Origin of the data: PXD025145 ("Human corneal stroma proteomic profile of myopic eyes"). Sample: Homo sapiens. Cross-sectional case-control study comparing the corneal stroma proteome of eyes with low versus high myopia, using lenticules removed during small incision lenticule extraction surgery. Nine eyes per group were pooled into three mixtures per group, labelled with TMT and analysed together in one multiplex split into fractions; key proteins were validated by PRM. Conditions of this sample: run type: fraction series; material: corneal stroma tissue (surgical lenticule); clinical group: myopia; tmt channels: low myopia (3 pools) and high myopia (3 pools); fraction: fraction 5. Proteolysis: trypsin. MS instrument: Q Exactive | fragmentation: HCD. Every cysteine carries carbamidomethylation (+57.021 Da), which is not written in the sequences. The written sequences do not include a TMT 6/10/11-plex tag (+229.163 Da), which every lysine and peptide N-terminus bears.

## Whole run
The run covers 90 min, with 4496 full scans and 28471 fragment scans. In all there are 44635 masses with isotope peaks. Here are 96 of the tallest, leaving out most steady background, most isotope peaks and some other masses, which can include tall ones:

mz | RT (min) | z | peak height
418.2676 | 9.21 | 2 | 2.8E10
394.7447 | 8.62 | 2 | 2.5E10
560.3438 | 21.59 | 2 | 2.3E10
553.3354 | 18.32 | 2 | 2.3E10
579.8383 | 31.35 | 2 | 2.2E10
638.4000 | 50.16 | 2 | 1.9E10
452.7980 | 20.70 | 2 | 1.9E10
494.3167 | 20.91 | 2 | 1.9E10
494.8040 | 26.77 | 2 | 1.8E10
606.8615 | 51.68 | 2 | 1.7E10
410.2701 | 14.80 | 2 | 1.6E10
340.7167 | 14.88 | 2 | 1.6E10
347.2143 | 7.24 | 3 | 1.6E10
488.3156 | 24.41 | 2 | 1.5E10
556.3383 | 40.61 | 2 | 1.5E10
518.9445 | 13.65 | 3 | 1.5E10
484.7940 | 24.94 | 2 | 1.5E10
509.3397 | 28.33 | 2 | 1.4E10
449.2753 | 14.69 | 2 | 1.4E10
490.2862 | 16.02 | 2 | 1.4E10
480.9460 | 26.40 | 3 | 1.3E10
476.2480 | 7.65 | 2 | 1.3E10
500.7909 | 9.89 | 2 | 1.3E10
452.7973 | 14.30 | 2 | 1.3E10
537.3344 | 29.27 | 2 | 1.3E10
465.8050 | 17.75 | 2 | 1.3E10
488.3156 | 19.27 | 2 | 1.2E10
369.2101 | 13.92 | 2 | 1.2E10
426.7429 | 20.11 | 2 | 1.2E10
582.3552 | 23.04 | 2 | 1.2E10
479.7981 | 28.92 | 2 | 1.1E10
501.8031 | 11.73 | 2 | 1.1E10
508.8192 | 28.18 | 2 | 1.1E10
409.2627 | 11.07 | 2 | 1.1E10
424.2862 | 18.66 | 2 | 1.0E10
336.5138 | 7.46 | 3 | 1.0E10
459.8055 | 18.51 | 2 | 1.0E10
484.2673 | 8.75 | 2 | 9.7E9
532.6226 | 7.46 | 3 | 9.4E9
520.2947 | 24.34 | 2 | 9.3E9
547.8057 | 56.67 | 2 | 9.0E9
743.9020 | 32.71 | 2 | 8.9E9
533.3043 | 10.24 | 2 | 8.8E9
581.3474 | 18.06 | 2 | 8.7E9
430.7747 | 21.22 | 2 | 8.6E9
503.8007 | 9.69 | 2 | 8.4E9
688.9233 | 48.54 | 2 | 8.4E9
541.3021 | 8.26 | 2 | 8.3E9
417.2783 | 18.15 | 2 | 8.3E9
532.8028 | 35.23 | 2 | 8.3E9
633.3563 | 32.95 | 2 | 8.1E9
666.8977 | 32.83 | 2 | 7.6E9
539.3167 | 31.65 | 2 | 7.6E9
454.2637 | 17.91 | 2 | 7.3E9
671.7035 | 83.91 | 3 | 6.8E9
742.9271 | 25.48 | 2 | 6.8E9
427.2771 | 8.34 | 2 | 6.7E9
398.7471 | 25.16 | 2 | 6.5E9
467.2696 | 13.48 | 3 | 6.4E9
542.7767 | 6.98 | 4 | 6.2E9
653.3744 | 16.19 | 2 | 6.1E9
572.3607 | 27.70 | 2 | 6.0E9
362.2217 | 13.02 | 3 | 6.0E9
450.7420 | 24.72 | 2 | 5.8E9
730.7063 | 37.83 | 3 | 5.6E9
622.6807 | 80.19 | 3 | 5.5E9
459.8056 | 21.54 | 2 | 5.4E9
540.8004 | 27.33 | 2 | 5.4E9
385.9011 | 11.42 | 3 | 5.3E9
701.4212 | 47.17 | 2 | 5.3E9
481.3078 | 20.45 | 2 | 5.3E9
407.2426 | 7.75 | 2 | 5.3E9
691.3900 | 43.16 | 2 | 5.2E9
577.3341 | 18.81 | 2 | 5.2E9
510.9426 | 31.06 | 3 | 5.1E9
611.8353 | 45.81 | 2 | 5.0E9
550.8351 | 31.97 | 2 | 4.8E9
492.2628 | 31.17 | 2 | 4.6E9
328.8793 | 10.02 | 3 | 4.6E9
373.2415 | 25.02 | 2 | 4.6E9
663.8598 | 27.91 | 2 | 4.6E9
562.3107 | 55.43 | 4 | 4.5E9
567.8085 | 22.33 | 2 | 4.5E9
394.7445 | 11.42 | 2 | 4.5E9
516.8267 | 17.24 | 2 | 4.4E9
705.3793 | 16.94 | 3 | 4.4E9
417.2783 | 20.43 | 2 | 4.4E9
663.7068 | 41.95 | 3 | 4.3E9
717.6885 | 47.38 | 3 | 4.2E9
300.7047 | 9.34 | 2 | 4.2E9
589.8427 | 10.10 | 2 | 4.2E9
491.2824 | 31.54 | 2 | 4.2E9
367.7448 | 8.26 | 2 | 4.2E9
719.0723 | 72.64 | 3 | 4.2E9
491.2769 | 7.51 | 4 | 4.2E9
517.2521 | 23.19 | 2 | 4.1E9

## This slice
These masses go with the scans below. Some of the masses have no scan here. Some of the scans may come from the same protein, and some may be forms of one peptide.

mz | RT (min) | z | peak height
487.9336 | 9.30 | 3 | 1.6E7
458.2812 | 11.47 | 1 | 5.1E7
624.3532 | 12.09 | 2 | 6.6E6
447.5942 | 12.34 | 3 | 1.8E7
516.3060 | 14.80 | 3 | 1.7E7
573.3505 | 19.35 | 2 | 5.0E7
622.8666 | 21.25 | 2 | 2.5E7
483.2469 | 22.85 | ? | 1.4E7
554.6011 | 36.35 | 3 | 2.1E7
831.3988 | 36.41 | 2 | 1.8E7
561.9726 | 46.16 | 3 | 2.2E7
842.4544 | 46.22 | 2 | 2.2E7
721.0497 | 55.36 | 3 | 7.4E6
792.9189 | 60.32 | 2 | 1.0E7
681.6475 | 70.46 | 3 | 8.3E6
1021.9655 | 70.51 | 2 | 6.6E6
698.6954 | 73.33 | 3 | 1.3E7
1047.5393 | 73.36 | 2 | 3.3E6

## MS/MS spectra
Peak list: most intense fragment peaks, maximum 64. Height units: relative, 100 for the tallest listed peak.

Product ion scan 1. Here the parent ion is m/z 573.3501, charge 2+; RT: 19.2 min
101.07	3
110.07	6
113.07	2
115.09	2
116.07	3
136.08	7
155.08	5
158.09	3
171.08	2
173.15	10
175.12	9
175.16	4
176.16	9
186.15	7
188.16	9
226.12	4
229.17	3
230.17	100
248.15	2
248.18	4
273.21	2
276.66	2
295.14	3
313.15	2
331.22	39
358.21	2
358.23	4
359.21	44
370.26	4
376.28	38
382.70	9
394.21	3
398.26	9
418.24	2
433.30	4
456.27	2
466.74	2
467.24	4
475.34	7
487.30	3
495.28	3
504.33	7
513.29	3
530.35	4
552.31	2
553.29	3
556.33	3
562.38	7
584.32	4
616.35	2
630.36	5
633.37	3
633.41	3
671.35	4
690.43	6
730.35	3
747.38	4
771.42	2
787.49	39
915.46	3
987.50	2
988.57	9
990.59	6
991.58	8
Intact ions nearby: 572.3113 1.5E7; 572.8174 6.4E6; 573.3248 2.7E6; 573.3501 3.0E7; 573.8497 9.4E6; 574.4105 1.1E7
Annotation: y1 +K at 376.28, y2 +V at 475.34, y3 +S at 562.38, y4 +A at 633.41, y5 +G at 690.43, y6 +P at 787.49, b1 +Q(deam) at 359.21, b2 +P at 456.27, b3 +G at 513.29, b4 +A at 584.32, b5 +S at 671.35, a1 at 331.22, a4 at 556.33, internal PGA at 226.12, internal PGAS at 313.15, cleaved tag at 230.17
Suggested sequence: Q(deam)PGASVK
Probability: 99%
Protein: Probable non-functional immunoglobulin heavy variable 7-81 (IGHV7-81, A0A0B4J1V7)

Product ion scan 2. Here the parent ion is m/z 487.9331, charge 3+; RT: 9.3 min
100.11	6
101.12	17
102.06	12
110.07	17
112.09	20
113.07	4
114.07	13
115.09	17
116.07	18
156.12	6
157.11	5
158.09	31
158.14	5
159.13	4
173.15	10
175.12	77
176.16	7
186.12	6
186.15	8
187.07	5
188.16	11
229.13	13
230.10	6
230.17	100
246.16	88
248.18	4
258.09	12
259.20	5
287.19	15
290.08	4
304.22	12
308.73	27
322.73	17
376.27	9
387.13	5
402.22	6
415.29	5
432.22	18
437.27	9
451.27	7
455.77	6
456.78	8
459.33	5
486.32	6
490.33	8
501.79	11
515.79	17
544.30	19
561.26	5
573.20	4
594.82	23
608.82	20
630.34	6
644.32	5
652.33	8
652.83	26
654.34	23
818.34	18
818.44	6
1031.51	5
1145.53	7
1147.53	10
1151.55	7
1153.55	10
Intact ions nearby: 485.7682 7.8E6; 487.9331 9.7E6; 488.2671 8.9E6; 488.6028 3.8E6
Annotation: y1 +R at 175.12, y2 +A at 246.16, y4 +GE at 432.22, y5 +E at 561.26, y7 +PC at 818.34, b1 +G at 287.19, b2^2 +K at 322.73, b4^2 +PC at 451.27, b5^2 +E at 515.79, b6^2 +G at 544.30, b7^2 +E at 608.82, y1-H2O at 157.11, y1-NH3 at 158.09, y2-NH3 at 229.13, a1 at 259.20, internal PCE at 387.13, internal PCEGE at 573.20, Imm-E at 102.06, Imm-R-NH3 at 112.09, cleaved tag at 230.17
Suggested sequence: GKPCEGEAR
Probability: 99%
Protein: Thrombospondin-1 (THBS1, P07996)

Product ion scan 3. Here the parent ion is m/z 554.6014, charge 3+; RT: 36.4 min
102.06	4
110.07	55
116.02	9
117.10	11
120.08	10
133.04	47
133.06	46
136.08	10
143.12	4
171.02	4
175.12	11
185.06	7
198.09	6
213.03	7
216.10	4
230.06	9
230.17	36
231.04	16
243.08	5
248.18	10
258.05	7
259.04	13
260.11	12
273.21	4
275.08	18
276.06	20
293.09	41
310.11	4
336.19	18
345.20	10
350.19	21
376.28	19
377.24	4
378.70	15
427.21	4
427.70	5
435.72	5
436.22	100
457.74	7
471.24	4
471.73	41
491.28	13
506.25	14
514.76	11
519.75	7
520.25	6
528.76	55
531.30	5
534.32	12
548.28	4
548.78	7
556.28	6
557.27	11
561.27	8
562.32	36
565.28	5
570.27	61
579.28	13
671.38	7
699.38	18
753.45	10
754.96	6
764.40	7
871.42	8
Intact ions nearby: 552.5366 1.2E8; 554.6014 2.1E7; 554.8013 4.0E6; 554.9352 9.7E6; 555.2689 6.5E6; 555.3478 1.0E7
Annotation: y1 +N at 133.06, y2 +C at 293.09, b1 +F at 377.24, b2 +N at 491.28, b3 +A at 562.32, b4 +H at 699.38, b4^2 at 350.19, b5^2 +G at 378.70, b6 +D at 871.42, b6^2 at 436.22, b7^2 +A at 471.73, b8^2 +N at 528.76, b9^2 +T at 579.28, y2-H2O at 275.08, y2-NH3 at 276.06, b6-H2O^2 at 427.21, b6-NH3^2 at 427.70, b8-H2O^2 at 519.75, b8-NH3^2 at 520.25, b9-H2O^2 at 570.27, a3 at 534.32, a4 at 671.38, internal NT-H2O at 198.09, internal NT at 216.10, internal VC at 260.11, internal HGD at 310.11, Imm-H at 110.07, Imm-F at 120.08, Imm-C(cam) at 133.04, cleaved tag at 230.17
Suggested sequence: FNAHGDANTIVCN
Probability: 99%
Protein: Galectin-1 (LGALS1, P09382)

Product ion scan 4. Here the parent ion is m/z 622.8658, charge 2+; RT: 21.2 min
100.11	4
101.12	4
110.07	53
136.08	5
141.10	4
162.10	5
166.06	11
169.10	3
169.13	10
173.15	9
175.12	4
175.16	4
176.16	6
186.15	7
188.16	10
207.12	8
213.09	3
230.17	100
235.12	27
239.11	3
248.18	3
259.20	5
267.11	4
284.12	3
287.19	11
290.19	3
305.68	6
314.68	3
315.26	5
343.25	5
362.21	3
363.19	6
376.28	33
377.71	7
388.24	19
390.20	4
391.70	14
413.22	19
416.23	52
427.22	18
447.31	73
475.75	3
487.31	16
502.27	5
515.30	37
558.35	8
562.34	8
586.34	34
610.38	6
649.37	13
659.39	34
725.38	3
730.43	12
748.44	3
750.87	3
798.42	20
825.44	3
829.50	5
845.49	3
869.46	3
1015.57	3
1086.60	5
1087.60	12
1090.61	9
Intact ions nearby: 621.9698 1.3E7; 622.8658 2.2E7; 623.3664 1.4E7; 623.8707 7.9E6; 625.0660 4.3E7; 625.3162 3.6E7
Annotation: y1 +K at 376.28, y2 +A at 447.31, y3 +D at 562.34, y4 +P at 659.39, y5 +A at 730.43, y6 +V at 829.50, b1 +G at 287.19, b2 +E at 416.23, b3 +V at 515.30, b4 +A at 586.34, b6 +PD at 798.42, b7 +A at 869.46, a1 at 259.20, a2 at 388.24, a3 at 487.31, a4 at 558.35, internal AP-CO at 141.10, internal AP at 169.10, internal PD at 213.09, internal APD at 284.12, cleaved tag at 230.17
Suggested sequence: GEVAPDAK
Probability: 99%
Protein: Galectin-1 (LGALS1, P09382)

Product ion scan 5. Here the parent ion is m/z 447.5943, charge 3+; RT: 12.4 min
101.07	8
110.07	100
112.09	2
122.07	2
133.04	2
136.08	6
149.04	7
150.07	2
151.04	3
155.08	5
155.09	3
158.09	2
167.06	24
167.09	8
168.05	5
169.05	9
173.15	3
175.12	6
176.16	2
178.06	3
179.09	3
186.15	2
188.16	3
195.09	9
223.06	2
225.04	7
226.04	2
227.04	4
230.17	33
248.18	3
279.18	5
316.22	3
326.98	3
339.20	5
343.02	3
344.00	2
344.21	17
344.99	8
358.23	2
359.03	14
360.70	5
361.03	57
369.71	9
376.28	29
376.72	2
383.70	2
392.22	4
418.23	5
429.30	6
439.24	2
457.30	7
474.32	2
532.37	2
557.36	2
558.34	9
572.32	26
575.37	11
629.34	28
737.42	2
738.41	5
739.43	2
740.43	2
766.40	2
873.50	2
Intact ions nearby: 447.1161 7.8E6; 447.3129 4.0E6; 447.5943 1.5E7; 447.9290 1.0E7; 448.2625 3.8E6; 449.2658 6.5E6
Annotation: y1 +K at 376.28, y3 +QA at 575.37, b1 +N at 344.21, b2 +I at 457.30, b3 +N(deam) at 572.32, b4 +G at 629.34, b5 +H at 766.40, b5^2 at 383.70, y3-H2O at 557.36, y3-NH3 at 558.34, y5-NH3^2 at 376.72, a1 at 316.22, a2 at 429.30, a5 at 738.41, internal GH-CO at 167.09, internal GH at 195.09, Imm-Q at 101.07, Imm-H at 110.07, cleaved tag at 230.17
Suggested sequence: NIN(deam)GHQAK
Probability: 99%
Protein: Metalloproteinase inhibitor 2 (TIMP2, P16035)

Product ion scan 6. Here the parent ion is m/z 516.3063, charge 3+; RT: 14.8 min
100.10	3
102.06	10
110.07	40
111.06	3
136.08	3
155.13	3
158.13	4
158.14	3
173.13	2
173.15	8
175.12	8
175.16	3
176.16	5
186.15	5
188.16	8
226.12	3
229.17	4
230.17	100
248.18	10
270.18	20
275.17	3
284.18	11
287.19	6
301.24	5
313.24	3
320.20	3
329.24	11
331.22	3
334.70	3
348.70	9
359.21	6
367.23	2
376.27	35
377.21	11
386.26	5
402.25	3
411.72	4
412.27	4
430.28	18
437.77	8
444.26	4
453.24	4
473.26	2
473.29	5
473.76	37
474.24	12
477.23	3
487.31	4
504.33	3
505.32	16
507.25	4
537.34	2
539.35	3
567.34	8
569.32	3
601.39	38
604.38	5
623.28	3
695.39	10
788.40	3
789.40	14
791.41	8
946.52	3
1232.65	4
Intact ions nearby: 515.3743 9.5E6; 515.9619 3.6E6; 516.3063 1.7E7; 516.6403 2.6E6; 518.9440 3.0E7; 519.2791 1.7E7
Annotation: y1 +K at 376.27, y2 +Q at 504.33, y3 +P at 601.39, y5^2 +KD at 537.34, b1 +E at 359.21, b2 +D at 474.24, b4 +KD at 946.52, b4^2 at 473.76, y2-NH3 at 487.31, a1 at 331.22, Imm-E at 102.06, cleaved tag at 230.17
Suggested sequence: EDKDPQK
Probability: 95%
Protein: Neutrophil gelatinase-associated lipocalin (LCN2, P80188)

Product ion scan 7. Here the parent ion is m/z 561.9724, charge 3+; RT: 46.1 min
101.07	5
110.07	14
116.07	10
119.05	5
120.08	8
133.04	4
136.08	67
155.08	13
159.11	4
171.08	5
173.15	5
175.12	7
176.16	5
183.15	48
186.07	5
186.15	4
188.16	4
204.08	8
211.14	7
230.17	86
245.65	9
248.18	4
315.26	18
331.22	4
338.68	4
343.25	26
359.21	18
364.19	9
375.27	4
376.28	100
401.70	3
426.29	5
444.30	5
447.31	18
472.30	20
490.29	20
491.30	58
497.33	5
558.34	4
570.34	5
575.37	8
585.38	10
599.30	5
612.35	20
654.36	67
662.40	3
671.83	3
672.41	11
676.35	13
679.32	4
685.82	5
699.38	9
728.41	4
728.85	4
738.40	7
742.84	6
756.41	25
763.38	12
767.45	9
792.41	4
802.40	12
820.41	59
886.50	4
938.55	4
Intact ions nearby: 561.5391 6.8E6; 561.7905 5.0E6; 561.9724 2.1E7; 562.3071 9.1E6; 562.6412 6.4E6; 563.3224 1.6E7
Annotation: y1 +K at 376.28, y2 +D at 491.30, y3 +Y at 654.36, y4 +I at 767.45, b1 +I at 343.25, b2 +M(ox) at 490.29, b4 +AD at 676.35, b5 +S at 763.38, b6 +G at 820.41, b2-CH4SO at 426.29, b3-CH4SO at 497.33, b4-CH4SO at 612.35, b5-CH4SO at 699.38, b6-CH4SO at 756.41, b6-H2O at 802.40, a1 at 315.26, a6 at 792.41, internal GP at 155.08, internal PI-CO at 183.15, internal PI at 211.14, Imm-Y at 136.08, cleaved tag at 230.17
Suggested sequence: IM(ox)ADSGPIYDK
Probability: 99%
Protein: Thrombospondin-1 (THBS1, P07996)

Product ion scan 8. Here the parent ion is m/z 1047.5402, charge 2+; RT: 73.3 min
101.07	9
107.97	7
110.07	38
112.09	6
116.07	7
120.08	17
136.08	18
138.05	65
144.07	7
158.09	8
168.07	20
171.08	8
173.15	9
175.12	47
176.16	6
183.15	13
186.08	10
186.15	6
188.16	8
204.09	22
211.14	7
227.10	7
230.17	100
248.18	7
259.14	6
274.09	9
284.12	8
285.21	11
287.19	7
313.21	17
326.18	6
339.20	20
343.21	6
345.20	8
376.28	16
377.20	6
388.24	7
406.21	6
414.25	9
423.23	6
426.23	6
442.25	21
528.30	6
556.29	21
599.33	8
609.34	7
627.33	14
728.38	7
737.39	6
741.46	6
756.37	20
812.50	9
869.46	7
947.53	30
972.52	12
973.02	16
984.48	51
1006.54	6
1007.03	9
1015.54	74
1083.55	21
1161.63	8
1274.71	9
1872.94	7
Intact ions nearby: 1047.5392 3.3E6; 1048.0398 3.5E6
Annotation: y1 +R at 175.12, y3 +FT at 423.23, y5 +SV at 609.34, y6 +Q at 737.39, y8 +PI at 947.53, y10 +DV at 1161.63, y11 +L at 1274.71, b1 +M(ox) at 377.20, y1-NH3 at 158.09, y2-NH3 at 259.14, y3-NH3 at 406.21, b2-CH4SO at 442.25, b3-CH4SO at 556.29, b4-CH4SO at 627.33, b5-CH4SO at 756.37, b6-CH4SO at 869.46, b7-CH4SO at 984.48, b8-CH4SO at 1083.55, p-CH4SO^2 at 1015.54, Imm-Q at 101.07, Imm-R-NH3 at 112.09, Imm-F at 120.08, cleaved tag at 230.17
Suggested sequence: M(ox)ENAELDVPIQSVFTR
Probability: 99%
Protein: Thrombospondin-1 (THBS1, P07996)

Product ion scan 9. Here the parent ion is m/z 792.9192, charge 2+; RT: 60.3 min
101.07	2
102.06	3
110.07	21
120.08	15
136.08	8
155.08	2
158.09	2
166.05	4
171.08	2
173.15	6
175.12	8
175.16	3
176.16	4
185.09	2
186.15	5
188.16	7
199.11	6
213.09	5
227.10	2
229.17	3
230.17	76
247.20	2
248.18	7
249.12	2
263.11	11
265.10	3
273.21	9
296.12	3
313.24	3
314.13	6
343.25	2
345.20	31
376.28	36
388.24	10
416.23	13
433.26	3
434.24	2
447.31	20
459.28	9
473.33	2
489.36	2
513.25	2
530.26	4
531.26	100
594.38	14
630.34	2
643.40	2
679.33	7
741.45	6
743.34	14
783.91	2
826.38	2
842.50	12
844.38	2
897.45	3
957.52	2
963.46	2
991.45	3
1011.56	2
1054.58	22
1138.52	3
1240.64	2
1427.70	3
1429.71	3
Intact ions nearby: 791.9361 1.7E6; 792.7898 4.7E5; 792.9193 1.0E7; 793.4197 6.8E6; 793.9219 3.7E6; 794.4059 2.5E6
Annotation: y1 +K at 376.28, y2 +A at 447.31, y3 +F at 594.38, y4 +F at 741.45, y5 +T at 842.50, y6 +D at 957.52, y7 +P at 1054.58, y9 +AD at 1240.64, b1 +D at 345.20, b2 +A at 416.23, b3 +D at 531.26, b5 +PD at 743.34, b6 +T at 844.38, b7 +F at 991.45, b8 +F at 1138.52, b3-H2O at 513.25, b6-H2O at 826.38, a2 at 388.24, a7 at 963.46, p-H2O^2 at 783.91, internal DP-CO at 185.09, internal DP at 213.09, internal TF at 249.12, internal PDT-H2O at 296.12, internal PDT at 314.13, Imm-F at 120.08, cleaved tag at 230.17
Suggested sequence: DADPDTFFAK
Probability: 99%
Protein: Afamin (AFM, P43652)

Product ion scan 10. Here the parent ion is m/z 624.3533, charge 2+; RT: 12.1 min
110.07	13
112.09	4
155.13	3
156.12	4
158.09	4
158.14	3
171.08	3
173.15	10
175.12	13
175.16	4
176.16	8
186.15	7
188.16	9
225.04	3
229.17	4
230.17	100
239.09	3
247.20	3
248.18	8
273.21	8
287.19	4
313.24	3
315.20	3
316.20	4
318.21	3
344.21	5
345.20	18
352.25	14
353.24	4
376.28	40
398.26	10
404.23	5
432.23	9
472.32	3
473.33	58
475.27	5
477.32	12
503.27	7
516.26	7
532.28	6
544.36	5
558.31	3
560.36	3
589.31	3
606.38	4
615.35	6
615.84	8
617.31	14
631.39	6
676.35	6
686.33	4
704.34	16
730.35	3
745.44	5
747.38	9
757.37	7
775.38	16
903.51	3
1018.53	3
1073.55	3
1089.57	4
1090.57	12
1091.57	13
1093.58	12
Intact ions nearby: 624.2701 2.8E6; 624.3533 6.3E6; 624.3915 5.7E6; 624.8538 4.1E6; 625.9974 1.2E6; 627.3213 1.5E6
Annotation: y1 +K at 376.28, y2 +P at 473.33, y3 +A at 544.36, y4 +S at 631.39, y4^2 at 316.20, y5 +N at 745.44, y7 +SA at 903.51, b1 +D at 345.20, b2 +S at 432.23, b3 +A at 503.27, b4 +N at 617.31, b5 +S at 704.34, b6 +A at 775.38, b5-H2O at 686.33, b6-H2O at 757.37, a2 at 404.23, a3 at 475.27, a4 at 589.31, a5 at 676.35, a6 at 747.38, p-H2O^2 at 615.35, p-NH3^2 at 615.84, cleaved tag at 230.17
Suggested sequence: DSANSAPK
Probability: 99%
Protein: Platelet-derived growth factor receptor-like protein (PDGFRL, Q15198)

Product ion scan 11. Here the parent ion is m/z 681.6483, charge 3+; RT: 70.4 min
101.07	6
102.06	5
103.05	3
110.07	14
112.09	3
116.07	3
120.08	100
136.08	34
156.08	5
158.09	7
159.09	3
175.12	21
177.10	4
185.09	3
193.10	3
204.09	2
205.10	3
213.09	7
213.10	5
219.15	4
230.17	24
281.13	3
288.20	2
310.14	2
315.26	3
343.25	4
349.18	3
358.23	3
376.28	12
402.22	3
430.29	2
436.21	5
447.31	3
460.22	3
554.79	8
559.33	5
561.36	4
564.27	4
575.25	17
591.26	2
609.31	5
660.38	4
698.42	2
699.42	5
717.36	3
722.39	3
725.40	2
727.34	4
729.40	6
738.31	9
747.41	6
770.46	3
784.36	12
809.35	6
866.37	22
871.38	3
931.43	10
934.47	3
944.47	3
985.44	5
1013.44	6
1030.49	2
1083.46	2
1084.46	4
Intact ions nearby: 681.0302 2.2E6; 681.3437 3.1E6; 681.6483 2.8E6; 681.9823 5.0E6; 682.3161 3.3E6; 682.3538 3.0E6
Annotation: y1 +R at 175.12, y3 +SS at 349.18, y4 +S at 436.21, y5 +Q at 564.27, y6 +Y at 727.34, y7 +G at 784.36, y8 +F at 931.43, y9 +V at 1030.49, b2 +DD at 460.22, b3 +D at 575.25, b4 +Y at 738.31, b5 +A at 809.35, b6 +G at 866.37, b7 +F at 1013.44, y1-NH3 at 158.09, a7 at 985.44, internal GF-CO at 177.10, internal GF at 205.10, Imm-Q at 101.07, Imm-R-NH3 at 112.09, Imm-F at 120.08, Imm-Y at 136.08, cleaved tag at 230.17
Suggested sequence: DDDYAGFVFGYQSSSR
Probability: 99%
Protein: Thrombospondin-1 (THBS1, P07996) (or a close relative)
Probable second peptide in the scan: ISETSLPPDMYECLR (3+), giving y2 at 288.20, b2 at 430.29, b3 at 559.33, b4 at 660.38, b5 at 747.41, y6 at 871.38, y8 at 1083.46

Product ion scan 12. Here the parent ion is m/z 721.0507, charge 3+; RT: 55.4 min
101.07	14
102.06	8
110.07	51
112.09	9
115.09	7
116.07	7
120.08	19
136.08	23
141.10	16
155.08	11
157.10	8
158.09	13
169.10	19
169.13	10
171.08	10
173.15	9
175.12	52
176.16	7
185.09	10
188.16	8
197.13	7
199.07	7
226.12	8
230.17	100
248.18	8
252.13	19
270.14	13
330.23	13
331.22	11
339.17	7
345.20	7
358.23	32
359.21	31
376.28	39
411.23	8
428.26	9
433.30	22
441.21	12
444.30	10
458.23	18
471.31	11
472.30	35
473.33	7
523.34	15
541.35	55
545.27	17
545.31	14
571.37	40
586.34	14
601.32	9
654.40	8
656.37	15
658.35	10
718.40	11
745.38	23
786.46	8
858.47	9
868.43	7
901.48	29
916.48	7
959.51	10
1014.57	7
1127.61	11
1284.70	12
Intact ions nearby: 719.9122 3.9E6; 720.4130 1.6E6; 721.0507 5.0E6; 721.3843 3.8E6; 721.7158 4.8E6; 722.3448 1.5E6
Annotation: y1 +R at 175.12, y4 +PGE at 458.23, y5 +S at 545.27, y6 +L at 658.35, y7 +S at 745.38, y8 +L at 858.47, y9 +T at 959.51, y11 +PA at 1127.61, b1 +E at 359.21, b2 +I at 472.30, b3 +V at 571.37, b4 +M(ox) at 718.40, y1-NH3 at 158.09, y4-NH3 at 441.21, b4-CH4SO at 654.40, a1 at 331.22, a2 at 444.30, internal PAT-H2O at 252.13, internal PAT at 270.14, Imm-Q at 101.07, Imm-E at 102.06, Imm-R-NH3 at 112.09, cleaved tag at 230.17
Suggested sequence: EIVM(ox)TQSPATLSLSPGER
Probability: 99%
Protein: Immunoglobulin kappa variable 3D-7 (IGKV3D-7, A0A0C4DH55)

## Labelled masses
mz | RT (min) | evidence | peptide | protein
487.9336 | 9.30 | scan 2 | GKPCEGEAR | THBS1
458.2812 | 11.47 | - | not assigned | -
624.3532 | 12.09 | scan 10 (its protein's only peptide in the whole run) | DSANSAPK | PDGFRL (rests on one peptide)
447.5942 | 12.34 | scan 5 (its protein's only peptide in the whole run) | NIN(deam)GHQAK | TIMP2 (rests on one peptide)
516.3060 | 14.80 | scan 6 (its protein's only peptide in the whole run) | EDKDPQK | LCN2 (rests on one peptide)
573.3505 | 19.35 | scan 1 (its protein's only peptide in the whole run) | Q(deam)PGASVK | IGHV7-81 (rests on one peptide)
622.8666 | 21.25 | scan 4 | GEVAPDAK | LGALS1
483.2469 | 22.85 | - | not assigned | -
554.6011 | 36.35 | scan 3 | FNAHGDANTIVCN | LGALS1
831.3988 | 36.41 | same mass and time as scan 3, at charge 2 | FNAHGDANTIVCN | LGALS1
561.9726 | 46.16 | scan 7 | IM(ox)ADSGPIYDK | THBS1
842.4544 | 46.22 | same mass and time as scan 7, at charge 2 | IM(ox)ADSGPIYDK | THBS1
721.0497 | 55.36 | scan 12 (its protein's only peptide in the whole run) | EIVM(ox)TQSPATLSLSPGER | IGKV3D-7 (rests on one peptide)
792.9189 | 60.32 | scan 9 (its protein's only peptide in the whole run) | DADPDTFFAK | AFM (rests on one peptide)
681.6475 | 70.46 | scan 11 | DDDYAGFVFGYQSSSR | THBS1 (or a close relative)
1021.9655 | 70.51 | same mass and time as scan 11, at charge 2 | DDDYAGFVFGYQSSSR | THBS1 (or a close relative)
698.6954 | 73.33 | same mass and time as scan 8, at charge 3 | M(ox)ENAELDVPIQSVFTR | THBS1
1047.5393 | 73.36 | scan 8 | M(ox)ENAELDVPIQSVFTR | THBS1

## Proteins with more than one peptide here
- Scans 2, 7, 8 and 11: 4 peptides of Thrombospondin-1 (THBS1, P07996). These scans cover residues 174-189, 471-479, 1019-1034 and 1131-1141 of its 1170 residues. 1 of the peptides could also come from a close relative.
- Scans 3 and 4: 2 peptides of Galectin-1 (LGALS1, P09382). These scans cover residues 22-29 and 50-62 of its 135 residues.